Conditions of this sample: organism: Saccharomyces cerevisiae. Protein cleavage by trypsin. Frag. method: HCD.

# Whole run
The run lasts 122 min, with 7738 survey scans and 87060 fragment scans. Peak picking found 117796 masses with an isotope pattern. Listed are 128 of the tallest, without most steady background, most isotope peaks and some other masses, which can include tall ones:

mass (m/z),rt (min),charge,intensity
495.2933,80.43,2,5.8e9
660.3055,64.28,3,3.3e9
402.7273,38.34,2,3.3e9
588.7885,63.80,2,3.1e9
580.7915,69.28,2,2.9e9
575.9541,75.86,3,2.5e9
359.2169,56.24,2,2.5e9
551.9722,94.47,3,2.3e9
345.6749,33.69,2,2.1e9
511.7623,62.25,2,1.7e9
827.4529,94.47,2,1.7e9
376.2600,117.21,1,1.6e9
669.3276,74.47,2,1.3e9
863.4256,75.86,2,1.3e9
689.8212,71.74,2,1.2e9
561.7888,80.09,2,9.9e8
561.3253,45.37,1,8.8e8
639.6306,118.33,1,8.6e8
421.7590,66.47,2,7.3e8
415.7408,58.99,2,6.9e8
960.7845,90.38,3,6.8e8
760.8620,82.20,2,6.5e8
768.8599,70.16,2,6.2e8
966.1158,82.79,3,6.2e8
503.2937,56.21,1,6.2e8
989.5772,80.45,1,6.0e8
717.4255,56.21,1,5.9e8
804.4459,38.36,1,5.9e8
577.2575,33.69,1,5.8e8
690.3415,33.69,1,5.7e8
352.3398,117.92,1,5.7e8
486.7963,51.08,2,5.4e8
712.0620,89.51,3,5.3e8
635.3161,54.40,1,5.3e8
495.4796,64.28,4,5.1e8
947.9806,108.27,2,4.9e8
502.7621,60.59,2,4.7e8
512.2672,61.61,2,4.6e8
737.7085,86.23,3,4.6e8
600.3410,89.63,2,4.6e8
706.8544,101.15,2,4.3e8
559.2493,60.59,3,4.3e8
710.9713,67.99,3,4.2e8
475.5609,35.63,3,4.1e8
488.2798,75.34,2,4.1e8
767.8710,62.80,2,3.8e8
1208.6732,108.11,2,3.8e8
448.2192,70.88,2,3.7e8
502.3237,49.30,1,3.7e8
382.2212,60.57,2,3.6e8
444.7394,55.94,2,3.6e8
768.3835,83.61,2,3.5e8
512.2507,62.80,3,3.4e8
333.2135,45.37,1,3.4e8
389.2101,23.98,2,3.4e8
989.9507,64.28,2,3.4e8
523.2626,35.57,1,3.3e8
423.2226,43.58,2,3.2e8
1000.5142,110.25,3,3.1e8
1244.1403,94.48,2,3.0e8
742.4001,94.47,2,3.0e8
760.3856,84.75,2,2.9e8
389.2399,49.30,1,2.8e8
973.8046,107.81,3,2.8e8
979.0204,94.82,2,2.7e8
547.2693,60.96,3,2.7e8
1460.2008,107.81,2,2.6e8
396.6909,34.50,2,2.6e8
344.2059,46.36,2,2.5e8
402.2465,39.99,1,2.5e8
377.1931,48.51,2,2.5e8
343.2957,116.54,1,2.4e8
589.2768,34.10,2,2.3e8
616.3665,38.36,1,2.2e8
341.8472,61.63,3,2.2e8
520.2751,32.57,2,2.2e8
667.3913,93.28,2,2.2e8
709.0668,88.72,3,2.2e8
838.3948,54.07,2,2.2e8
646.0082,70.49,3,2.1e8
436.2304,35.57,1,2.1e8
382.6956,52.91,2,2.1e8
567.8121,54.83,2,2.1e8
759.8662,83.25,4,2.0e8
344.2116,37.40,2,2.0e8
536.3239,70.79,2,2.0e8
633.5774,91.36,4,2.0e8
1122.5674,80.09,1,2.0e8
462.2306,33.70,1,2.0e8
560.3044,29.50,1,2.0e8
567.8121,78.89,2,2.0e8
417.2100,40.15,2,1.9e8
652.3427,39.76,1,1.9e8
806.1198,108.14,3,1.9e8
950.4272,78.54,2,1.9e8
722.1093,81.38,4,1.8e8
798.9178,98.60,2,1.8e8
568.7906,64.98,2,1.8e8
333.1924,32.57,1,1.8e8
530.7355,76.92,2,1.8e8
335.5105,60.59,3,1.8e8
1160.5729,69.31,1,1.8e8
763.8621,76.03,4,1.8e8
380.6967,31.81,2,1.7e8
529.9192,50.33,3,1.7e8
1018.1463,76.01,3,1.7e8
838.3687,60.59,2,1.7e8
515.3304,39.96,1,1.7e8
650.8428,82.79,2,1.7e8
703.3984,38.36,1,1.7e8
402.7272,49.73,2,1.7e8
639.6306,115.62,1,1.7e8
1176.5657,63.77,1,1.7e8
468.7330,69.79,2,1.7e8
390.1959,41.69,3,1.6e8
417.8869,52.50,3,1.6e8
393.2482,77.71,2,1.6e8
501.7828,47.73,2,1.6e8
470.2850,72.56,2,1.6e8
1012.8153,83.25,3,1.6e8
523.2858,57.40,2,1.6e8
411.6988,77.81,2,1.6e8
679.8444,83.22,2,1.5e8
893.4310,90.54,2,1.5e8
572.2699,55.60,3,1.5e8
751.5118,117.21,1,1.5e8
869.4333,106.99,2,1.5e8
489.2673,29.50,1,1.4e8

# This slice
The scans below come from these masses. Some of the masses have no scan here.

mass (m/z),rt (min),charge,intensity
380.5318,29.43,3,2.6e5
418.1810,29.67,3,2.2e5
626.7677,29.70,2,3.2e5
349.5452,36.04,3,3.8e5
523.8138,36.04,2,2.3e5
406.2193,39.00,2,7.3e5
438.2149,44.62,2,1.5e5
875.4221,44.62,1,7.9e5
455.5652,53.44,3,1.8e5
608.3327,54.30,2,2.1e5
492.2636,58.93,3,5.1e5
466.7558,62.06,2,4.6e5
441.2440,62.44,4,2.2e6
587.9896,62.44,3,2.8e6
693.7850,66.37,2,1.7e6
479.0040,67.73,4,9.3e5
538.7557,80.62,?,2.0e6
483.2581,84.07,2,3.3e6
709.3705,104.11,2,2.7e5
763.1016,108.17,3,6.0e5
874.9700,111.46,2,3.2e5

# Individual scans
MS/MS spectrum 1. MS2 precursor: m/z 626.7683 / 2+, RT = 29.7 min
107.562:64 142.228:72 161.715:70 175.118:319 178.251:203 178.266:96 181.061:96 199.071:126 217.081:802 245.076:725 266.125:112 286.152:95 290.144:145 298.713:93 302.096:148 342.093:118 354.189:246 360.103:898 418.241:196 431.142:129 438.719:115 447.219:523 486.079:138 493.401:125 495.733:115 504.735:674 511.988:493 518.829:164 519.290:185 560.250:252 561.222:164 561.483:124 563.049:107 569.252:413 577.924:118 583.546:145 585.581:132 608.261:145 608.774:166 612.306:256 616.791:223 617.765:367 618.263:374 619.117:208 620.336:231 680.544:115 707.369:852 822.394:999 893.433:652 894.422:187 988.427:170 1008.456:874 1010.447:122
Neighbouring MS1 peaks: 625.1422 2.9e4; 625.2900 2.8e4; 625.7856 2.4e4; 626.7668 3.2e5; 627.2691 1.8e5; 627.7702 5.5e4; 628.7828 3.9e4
Proposed peptides:
1. DEDADSTTKDR - 99%
Annotated peaks: 175.118 is y1+; 290.144 is y2+; 418.241 is y3+; 519.290 is y4+; 620.336 is y5+; 707.369 is y6+; 354.189 is y6++; 822.394 is y7+; 893.433 is y8+; 447.219 is y8++; 1008.456 is y9+; 504.735 is y9++; 569.252 is y10++; 245.076 is b2+; 360.103 is b3+; 431.142 is b4+; 495.733 is y9-H2O++; 560.250 is y10-H2O++; 342.093 is b3-H2O+; 217.081 is a2+; 617.765 is prec-H2O++; 618.263 is prec-NH3++; 302.096 is internal DAD

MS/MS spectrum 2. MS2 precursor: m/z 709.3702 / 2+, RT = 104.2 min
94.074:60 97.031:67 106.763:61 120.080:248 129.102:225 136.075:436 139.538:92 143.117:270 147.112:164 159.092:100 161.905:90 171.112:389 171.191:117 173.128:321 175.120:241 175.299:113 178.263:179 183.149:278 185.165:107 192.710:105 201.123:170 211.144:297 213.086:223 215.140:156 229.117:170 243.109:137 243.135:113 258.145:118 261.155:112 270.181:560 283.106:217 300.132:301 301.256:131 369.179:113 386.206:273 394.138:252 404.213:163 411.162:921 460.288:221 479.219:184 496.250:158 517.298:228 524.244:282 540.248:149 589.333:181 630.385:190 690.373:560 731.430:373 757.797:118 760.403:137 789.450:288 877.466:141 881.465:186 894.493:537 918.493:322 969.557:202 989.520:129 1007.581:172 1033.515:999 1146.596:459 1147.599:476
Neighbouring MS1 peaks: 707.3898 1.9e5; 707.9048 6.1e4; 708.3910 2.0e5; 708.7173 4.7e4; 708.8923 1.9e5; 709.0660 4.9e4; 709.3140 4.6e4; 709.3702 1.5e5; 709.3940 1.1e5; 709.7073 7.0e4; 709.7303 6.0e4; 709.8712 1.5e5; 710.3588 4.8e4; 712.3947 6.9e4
Proposed peptides:
1. [Gln->pyro-Glu]-QGNQLYTLLEQK - 99%
Annotated peaks: 147.112 is y1+; 404.213 is y3+; 517.298 is y4+; 630.385 is y5+; 731.430 is y6+; 894.493 is y7+; 1007.581 is y8+; 283.106 is b3+; 411.162 is b4+; 524.244 is b5+; 129.102 is y1-H2O+; 258.145 is y2-NH3+; 386.206 is y3-H2O+; 877.466 is y7-NH3+; 394.138 is b4-NH3+; 496.250 is a5+; 300.132 is internal GNQ; 136.075 is immonium Y
Probably co-isolated: GIVLDEVTEVSVR (2+, m/z 708.39): 171.112 is b2+; 175.120 is y1+; 270.181 is b3+; 460.288 is y4+; 589.333 is y5+; 789.450 is y7+; 918.493 is y8+; 1033.515 is y9+; 1146.596 is y10+

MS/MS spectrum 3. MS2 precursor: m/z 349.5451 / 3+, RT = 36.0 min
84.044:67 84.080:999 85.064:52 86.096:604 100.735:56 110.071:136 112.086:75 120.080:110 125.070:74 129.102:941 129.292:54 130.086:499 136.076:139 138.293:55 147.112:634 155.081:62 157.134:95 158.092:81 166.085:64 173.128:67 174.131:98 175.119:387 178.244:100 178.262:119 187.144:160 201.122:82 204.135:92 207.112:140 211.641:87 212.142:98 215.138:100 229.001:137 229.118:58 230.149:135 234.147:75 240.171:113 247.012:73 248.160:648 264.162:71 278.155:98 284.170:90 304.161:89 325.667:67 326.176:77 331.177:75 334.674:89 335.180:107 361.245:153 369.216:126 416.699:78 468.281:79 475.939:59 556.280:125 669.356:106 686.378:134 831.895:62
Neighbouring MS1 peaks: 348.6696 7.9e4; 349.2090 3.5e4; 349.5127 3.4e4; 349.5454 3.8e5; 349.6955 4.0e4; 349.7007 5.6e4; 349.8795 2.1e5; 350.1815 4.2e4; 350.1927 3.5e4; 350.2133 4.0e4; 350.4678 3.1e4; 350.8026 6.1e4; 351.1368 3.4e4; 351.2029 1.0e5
Proposed peptides:
1. KKLDSNITK - 95%
Annotated peaks: 147.112 is y1+; 248.160 is y2+; 361.245 is y3+; 129.102 is b2++; 686.378 is b6+; 130.086 is y1-NH3+; 230.149 is y2-H2O+; 240.171 is b2-NH3+; 468.281 is b4-NH3+; 669.356 is b6-NH3+; 335.180 is b6-NH3++; 187.144 is internal IT-CO; 201.122 is internal LD-CO; 215.138 is internal IT; 229.118 is internal LD; 84.080 is immonium K-NH3; 86.096 is immonium L/I

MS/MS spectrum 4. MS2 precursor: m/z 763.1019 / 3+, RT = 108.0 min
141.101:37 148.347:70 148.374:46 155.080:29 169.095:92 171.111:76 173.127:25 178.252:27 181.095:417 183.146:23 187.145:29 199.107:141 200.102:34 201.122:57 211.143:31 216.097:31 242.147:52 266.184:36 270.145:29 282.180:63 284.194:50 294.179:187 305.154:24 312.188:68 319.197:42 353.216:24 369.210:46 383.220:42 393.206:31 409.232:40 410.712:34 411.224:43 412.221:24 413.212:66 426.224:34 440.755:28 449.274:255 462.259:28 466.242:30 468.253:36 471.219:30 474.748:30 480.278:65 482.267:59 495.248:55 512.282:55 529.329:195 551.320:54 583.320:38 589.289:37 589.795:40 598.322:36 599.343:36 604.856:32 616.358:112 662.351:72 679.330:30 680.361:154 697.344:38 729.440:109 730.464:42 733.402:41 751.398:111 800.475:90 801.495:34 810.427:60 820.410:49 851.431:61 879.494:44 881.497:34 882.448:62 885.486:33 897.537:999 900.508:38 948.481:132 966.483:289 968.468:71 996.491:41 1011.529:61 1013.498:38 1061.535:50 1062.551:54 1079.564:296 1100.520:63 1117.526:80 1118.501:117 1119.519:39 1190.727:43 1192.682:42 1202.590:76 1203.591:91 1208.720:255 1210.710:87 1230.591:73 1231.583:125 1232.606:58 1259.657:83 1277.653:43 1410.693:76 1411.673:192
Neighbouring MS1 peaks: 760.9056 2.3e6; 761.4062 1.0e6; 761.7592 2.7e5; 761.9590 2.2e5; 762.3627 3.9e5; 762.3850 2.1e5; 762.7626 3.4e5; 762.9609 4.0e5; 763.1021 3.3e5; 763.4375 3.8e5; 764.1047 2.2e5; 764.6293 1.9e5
Proposed peptides:
1. APTPLAEASQIPTIPALSPLTAK - 99%
Annotated peaks: 319.197 is y3+; 529.329 is y5+; 616.358 is y6+; 729.440 is y7+; 800.475 is y8+; 897.537 is y9+; 449.274 is y9++; 1208.720 is y12+; 604.856 is y12++; 169.095 is b2+; 270.145 is b3+; 480.278 is b5+; 551.320 is b6+; 680.361 is b7+; 751.398 is b8+; 966.483 is b10+; 1079.564 is b11+; 1277.653 is b13+; 201.122 is y2-NH3+; 599.343 is y6-NH3+; 440.755 is y9-NH3++; 1190.727 is y12-H2O+; 462.259 is b5-H2O+; 662.351 is b7-H2O+; 733.402 is b8-H2O+; 820.410 is b9-H2O+; 948.481 is b10-H2O+; 1061.535 is b11-H2O+; 1062.551 is b11-NH3+; 1259.657 is b13-H2O+; 141.101 is a2+; 242.147 is a3+; 171.111 is internal PT-CO; 181.095 is internal PT-H2O; 183.146 is internal PL-CO; 199.107 is internal PT; 211.143 is internal PL; 216.097 is internal SQ; 282.180 is internal PLA; 294.179 is internal TPL-H2O; 312.188 is internal TPL; 369.210 is internal PALS; 411.224 is internal PLAE

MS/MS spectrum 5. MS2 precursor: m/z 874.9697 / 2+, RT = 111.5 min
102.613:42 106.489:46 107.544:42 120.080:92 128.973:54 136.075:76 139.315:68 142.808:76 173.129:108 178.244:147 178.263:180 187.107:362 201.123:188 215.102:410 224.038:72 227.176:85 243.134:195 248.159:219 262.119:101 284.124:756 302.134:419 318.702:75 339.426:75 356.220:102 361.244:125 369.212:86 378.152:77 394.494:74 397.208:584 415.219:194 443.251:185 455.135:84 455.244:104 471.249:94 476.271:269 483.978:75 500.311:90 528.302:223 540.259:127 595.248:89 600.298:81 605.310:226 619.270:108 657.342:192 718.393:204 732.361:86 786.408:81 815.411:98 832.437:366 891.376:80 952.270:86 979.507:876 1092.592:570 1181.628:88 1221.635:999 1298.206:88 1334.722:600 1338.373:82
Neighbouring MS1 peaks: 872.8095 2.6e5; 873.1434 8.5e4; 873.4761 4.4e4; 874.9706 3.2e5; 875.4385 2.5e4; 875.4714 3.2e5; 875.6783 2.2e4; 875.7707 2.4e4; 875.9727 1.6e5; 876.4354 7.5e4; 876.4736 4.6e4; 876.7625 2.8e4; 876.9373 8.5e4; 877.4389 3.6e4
Proposed peptides:
1. DVSLLEIFNIEDITK - 99%
Annotated peaks: 248.159 is y2+; 361.244 is y3+; 476.271 is y4+; 605.310 is y5+; 718.393 is y6+; 832.437 is y7+; 979.507 is y8+; 1092.592 is y9+; 1221.635 is y10+; 1334.722 is y11+; 215.102 is b2+; 302.134 is b3+; 415.219 is b4+; 528.302 is b5+; 657.342 is b6+; 815.411 is y7-NH3+; 284.124 is b3-H2O+; 397.208 is b4-H2O+; 187.107 is a2+; 173.129 is internal SL-CO; 201.123 is internal SL; 227.176 is internal LL; 243.134 is internal LE; 262.119 is internal FN; 356.220 is internal LLE; 443.251 is internal SLLE; 120.080 is immonium F

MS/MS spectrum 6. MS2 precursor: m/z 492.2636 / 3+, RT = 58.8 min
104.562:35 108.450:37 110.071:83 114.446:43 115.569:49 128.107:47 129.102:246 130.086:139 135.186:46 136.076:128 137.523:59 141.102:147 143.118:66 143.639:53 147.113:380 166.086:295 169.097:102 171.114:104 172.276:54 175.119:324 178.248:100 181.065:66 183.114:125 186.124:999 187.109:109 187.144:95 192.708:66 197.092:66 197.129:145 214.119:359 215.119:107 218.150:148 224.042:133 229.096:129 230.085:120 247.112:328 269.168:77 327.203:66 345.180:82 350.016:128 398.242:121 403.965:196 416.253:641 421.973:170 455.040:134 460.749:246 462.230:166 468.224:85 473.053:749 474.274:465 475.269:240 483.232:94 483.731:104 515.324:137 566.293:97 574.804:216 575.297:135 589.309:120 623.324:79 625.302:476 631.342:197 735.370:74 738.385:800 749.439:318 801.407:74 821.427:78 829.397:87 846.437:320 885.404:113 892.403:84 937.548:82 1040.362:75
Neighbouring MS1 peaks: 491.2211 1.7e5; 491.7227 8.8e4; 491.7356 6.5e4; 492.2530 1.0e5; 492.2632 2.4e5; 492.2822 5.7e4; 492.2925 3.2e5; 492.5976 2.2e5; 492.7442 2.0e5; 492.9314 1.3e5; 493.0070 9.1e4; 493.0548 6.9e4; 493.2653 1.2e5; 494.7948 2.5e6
Proposed peptides:
1. NVLGNNNPHVPTAK - 99%
Annotated peaks: 147.113 is y1+; 218.150 is y2+; 416.253 is y4+; 515.324 is y5+; 749.439 is y7+; 574.804 is y11++; 631.342 is y12++; 214.119 is b2+; 327.203 is b3+; 129.102 is y1-H2O+; 130.086 is y1-NH3+; 398.242 is y4-H2O+; 846.437 is y8-NH3+; 566.293 is y11-NH3++; 197.092 is b2-NH3+; 186.124 is a2+; 110.071 is immonium H

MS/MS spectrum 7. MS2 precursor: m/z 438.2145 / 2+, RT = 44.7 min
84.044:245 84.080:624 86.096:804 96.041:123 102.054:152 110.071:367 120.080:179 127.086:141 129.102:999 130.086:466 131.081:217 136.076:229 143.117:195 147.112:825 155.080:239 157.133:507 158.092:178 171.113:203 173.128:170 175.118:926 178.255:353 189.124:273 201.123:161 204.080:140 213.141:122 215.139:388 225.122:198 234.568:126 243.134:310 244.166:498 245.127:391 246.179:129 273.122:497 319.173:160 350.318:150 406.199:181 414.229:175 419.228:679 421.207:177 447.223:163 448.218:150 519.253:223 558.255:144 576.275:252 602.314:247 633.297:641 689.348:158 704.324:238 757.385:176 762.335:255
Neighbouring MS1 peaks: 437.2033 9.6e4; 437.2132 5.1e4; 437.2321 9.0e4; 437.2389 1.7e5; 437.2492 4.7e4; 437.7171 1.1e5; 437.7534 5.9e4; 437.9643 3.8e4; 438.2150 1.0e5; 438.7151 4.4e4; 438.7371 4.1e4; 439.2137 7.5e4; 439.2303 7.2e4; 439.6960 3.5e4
Proposed peptides:
1. IENAEGSR - 99%
Annotated peaks: 175.118 is y1+; 319.173 is y3+; 448.218 is y4+; 519.253 is y5+; 633.297 is y6+; 762.335 is y7+; 243.134 is b2+; 158.092 is y1-NH3+; 245.127 is y2-NH3+; 225.122 is b2-H2O+; 215.139 is a2+; 84.044 is immonium E-H2O; 86.096 is immonium L/I; 102.054 is immonium E

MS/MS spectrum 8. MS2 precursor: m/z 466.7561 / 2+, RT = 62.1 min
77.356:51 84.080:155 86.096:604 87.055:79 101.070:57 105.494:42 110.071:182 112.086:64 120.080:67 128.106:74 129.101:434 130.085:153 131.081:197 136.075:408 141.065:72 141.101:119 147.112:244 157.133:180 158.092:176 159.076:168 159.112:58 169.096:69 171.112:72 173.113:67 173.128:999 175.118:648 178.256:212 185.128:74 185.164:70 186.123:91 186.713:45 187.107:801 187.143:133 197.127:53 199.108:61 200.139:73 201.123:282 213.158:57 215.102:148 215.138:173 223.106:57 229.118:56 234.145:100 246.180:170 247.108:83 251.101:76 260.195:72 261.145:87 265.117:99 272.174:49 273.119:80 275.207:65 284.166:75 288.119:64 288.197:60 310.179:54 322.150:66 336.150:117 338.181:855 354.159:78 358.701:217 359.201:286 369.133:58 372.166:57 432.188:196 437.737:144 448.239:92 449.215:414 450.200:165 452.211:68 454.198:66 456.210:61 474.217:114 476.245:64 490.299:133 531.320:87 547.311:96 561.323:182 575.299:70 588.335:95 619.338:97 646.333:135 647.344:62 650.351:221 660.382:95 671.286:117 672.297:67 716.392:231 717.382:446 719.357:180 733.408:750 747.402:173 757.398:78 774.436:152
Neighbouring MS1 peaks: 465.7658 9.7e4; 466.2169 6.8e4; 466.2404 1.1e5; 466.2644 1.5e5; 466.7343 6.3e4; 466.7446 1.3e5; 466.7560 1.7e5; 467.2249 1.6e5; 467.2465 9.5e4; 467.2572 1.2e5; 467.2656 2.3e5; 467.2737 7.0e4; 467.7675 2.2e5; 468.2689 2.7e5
Proposed peptides:
1. SANVLDVSK - 90%
Annotated peaks: 147.112 is y1+; 234.145 is y2+; 448.239 is y4+; 561.323 is y5+; 774.436 is y7+; 159.076 is b2+; 273.119 is b3+; 129.101 is y1-H2O+; 130.085 is y1-NH3+; 757.398 is y7-NH3+; 141.065 is b2-H2O+; 131.081 is a2+; 84.080 is immonium K-NH3; 86.096 is immonium L/I; 87.055 is immonium N

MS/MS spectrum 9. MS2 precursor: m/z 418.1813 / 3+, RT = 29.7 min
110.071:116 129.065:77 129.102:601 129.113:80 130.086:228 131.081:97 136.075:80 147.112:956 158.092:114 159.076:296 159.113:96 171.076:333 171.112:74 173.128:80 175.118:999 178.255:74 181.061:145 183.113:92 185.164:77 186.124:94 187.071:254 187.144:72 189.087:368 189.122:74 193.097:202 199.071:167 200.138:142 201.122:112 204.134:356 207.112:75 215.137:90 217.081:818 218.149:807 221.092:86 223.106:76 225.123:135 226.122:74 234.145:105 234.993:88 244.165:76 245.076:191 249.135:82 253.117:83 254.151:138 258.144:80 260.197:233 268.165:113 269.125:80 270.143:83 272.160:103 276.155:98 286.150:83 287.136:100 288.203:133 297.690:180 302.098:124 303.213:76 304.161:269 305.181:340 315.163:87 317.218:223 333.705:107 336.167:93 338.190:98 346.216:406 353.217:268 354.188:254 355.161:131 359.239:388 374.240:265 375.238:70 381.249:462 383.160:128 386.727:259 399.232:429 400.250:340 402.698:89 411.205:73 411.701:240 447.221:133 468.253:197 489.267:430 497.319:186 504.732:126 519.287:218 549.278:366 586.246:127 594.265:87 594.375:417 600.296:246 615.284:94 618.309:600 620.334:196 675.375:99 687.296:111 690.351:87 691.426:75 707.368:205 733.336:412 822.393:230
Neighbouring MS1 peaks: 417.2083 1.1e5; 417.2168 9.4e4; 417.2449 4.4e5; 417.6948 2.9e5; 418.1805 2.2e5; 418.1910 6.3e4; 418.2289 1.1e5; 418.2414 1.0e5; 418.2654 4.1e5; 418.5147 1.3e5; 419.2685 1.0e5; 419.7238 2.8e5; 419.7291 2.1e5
The same neutral mass as scan 1, in a different charge state and at about the same time. Recurring here: scan 1's y1+, y4+, y5+, y6+, y6++, y7+, y8++ and y9++.
Proposed peptides:
1. DEDADSTTKDR - 99%
Annotated peaks: 175.118 is y1+; 519.287 is y4+; 620.334 is y5+; 707.368 is y6+; 354.188 is y6++; 822.393 is y7+; 411.701 is y7++; 447.221 is y8++; 504.732 is y9++; 245.076 is b2+; 158.092 is y1-NH3+; 402.698 is y7-H2O++; 217.081 is a2+; 129.113 is immonium R

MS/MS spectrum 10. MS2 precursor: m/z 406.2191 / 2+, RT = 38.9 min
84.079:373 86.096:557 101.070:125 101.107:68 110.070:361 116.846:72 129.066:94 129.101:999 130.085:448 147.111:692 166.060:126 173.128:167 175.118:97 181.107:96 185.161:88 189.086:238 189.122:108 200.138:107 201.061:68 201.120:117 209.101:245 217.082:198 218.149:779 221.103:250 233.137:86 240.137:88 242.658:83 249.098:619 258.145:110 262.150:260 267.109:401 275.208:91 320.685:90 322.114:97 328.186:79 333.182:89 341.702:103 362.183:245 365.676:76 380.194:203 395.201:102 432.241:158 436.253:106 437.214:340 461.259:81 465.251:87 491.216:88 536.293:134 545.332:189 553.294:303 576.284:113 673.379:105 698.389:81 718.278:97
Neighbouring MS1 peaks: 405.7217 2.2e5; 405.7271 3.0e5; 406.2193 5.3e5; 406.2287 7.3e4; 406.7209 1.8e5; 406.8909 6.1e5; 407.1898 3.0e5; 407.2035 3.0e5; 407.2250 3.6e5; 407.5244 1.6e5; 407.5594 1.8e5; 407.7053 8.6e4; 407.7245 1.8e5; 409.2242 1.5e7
Proposed peptides:
1. EHIVDAK - 99%
Annotated peaks: 147.111 is y1+; 218.149 is y2+; 333.182 is y3+; 432.241 is y4+; 545.332 is y5+; 341.702 is y6++; 267.109 is b2+; 380.194 is b3+; 240.137 is b4++; 129.101 is y1-H2O+; 130.085 is y1-NH3+; 201.120 is y2-NH3+; 249.098 is b2-H2O+; 362.183 is b3-H2O+; 461.259 is b4-H2O+; 576.284 is b5-H2O+; 328.186 is internal IVD; 86.096 is immonium L/I; 101.107 is immonium K; 110.070 is immonium H

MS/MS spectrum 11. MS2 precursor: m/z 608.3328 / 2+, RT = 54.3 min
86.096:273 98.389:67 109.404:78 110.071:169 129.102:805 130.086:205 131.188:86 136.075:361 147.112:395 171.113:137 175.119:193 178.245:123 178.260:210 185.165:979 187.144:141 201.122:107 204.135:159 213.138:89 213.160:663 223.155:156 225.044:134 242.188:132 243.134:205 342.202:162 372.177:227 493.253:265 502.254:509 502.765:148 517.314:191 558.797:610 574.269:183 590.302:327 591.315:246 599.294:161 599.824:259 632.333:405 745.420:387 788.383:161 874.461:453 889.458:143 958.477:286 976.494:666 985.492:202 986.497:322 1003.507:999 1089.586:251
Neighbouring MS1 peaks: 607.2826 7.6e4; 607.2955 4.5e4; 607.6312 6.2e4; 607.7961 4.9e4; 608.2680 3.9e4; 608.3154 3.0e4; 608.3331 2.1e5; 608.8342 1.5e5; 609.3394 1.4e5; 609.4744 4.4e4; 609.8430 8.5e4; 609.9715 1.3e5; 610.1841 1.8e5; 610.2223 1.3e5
Proposed peptides:
1. VLEEIDKANGK - 99%
Annotated peaks: 147.112 is y1+; 204.135 is y2+; 517.314 is y5+; 632.333 is y6+; 745.420 is y7+; 874.461 is y8+; 1003.507 is y9+; 502.254 is y9++; 558.797 is y10++; 213.160 is b2+; 342.202 is b3+; 129.102 is y1-H2O+; 130.086 is y1-NH3+; 985.492 is y9-H2O+; 493.253 is y9-H2O++; 185.165 is a2+; 599.824 is prec-NH3++; 243.134 is internal LE; 372.177 is internal LEE; 86.096 is immonium L/I

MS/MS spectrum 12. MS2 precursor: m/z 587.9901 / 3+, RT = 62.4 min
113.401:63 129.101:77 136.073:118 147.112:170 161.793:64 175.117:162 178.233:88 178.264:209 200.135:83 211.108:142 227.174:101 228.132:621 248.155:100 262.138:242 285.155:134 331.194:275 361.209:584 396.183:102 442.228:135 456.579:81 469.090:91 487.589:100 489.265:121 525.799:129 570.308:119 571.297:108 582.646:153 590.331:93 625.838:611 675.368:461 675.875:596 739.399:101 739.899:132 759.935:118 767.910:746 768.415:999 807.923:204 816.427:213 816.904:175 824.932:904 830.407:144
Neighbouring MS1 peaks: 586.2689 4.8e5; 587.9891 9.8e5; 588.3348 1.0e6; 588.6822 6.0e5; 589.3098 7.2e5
Proposed peptides:
1. INGQVAERPQHLIMR - 99%
Annotated peaks: 175.117 is y1+; 525.799 is y8++; 625.838 is y10++; 675.368 is y11++; 739.399 is y12++; 767.910 is y13++; 824.932 is y14++; 228.132 is b2+; 285.155 is b3+; 211.108 is b2-NH3+; 396.183 is b4-NH3+; 200.135 is a2+; 227.174 is internal LI; 675.875 is y11++ iso1; 739.899 is y12++ iso1; 768.415 is y13++ iso1

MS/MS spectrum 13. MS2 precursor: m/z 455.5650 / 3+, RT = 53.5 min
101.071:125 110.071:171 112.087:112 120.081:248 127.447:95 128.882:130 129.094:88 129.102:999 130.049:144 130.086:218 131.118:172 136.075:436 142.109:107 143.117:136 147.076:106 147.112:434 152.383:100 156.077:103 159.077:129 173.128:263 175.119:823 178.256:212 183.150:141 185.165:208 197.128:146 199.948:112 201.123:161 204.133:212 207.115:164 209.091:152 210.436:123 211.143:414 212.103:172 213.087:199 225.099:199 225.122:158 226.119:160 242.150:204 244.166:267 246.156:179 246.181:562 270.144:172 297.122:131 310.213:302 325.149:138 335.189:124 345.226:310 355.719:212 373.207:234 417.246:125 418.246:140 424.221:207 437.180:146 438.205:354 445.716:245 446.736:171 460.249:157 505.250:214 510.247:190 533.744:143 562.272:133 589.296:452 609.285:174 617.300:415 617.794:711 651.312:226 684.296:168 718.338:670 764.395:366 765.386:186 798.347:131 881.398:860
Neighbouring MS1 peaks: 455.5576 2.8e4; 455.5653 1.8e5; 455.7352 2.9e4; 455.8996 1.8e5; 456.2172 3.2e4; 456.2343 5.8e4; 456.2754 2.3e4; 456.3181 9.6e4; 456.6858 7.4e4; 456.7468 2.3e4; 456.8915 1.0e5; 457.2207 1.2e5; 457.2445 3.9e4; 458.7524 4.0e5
Proposed peptides:
1. IQNKYEEDVAR - 99%
Annotated peaks: 175.119 is y1+; 246.156 is y2+; 345.226 is y3+; 460.249 is y4+; 589.296 is y5+; 718.338 is y6+; 881.398 is y7+; 505.250 is y8++; 562.272 is y9++; 242.150 is b2+; 617.300 is y10-H2O++; 617.794 is y10-NH3++; 225.122 is b2-NH3+; 101.071 is immonium Q; 112.087 is immonium R-NH3; 136.075 is immonium Y

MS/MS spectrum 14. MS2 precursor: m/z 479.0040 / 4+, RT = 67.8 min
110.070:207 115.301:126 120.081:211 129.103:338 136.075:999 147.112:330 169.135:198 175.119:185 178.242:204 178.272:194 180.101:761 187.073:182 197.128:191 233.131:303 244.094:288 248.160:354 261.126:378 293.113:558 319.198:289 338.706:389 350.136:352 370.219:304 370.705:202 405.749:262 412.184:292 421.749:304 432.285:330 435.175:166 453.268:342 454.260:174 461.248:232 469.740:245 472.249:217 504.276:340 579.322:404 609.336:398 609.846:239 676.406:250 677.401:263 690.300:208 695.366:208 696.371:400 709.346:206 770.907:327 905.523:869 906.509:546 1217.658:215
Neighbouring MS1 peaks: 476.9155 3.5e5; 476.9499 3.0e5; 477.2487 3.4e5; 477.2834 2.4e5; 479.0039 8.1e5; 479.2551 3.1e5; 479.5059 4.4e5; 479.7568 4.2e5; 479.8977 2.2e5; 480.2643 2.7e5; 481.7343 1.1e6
Proposed peptides:
1. IM[Oxidation]LANHPDKGGSPFLATK - 90%
Annotated peaks: 147.112 is y1+; 248.160 is y2+; 319.198 is y3+; 432.285 is y4+; 676.406 is y6+; 338.706 is y6++; 1217.658 is y12+; 609.336 is y12++; 261.126 is b2+; 129.103 is y1-H2O+; 197.128 is b2-CH4SO+; 233.131 is a2+; 110.070 is immonium H; 120.081 is immonium F

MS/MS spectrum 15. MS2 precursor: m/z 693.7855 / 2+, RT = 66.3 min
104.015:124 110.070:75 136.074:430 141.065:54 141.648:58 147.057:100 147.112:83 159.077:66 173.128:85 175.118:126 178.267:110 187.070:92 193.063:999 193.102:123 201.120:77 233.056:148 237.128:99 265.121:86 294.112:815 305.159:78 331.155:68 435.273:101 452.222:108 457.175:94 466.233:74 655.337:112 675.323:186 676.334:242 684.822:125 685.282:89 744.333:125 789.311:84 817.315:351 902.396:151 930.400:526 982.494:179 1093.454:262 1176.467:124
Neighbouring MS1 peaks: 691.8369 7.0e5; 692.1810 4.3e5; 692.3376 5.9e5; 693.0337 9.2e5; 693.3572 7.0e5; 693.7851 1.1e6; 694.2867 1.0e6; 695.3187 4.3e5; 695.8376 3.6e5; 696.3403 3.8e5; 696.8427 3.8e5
Proposed peptides:
1. ADYESHNLYTC[+71.0371] - 75%
2. something unlisted - 25%
Annotated peaks: 193.063 is y1+; 294.112 is y2+; 457.175 is y3+; 187.070 is b2+; 817.315 is b7+; 930.400 is b8+; 1093.454 is b9+; 159.077 is a2+; 789.311 is a7+; 902.396 is a8+; 685.282 is prec-NH3++; 452.222 is internal SHNL; 110.070 is immonium H; 136.074 is immonium Y

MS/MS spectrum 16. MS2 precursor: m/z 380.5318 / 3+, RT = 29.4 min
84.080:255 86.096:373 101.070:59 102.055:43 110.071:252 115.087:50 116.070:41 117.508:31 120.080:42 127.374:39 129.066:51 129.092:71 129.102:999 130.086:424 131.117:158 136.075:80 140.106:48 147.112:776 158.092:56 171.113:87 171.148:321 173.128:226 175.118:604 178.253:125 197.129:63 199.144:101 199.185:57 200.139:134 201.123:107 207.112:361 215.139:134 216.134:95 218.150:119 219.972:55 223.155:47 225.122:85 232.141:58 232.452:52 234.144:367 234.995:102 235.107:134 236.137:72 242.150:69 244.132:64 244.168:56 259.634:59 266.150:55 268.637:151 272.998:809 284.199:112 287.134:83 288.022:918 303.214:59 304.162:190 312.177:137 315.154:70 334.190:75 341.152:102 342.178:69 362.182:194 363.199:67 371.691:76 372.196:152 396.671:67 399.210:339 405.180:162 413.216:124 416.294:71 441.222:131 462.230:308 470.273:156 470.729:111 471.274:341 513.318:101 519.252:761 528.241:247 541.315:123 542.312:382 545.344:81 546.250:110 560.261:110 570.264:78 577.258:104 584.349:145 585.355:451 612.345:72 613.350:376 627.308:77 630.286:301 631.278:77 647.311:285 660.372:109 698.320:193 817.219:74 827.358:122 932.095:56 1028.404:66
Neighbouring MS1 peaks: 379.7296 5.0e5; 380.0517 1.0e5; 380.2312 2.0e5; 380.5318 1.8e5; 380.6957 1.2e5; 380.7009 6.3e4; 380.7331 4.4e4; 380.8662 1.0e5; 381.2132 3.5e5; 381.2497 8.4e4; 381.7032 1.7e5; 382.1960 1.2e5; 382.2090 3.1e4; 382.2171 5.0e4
Proposed peptides:
1. AKLEQEHER - 99%
Annotated peaks: 175.118 is y1+; 304.162 is y2+; 441.222 is y3+; 570.264 is y4+; 698.320 is y5+; 827.358 is y6+; 470.729 is y7++; 200.139 is b2+; 158.092 is y1-NH3+; 287.134 is y2-NH3+; 341.152 is y5-NH3++; 405.180 is y6-H2O++; 84.080 is immonium K-NH3; 86.096 is immonium L/I; 101.070 is immonium Q; 102.055 is immonium E; 110.071 is immonium H

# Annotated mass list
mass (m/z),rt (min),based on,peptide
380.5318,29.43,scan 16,AKLEQEHER
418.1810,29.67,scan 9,DEDADSTTKDR
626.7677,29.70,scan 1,DEDADSTTKDR
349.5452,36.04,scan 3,KKLDSNITK
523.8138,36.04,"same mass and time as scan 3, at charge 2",KKLDSNITK
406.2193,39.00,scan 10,EHIVDAK
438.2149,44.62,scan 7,IENAEGSR
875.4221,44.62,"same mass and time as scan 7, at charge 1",IENAEGSR
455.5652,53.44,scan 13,IQNKYEEDVAR
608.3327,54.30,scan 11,VLEEIDKANGK
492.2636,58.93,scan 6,NVLGNNNPHVPTAK
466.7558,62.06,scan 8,SANVLDVSK
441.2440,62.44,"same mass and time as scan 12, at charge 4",INGQVAERPQHLIMR
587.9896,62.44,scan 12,INGQVAERPQHLIMR
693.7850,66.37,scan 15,ADYESHNLYTC[+71.0371] (uncertain)
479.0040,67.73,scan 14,IM[Oxidation]LANHPDKGGSPFLATK
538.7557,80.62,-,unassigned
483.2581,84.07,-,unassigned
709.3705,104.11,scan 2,[Gln->pyro-Glu]-QGNQLYTLLEQK
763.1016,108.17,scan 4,APTPLAEASQIPTIPALSPLTAK
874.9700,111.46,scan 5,DVSLLEIFNIEDITK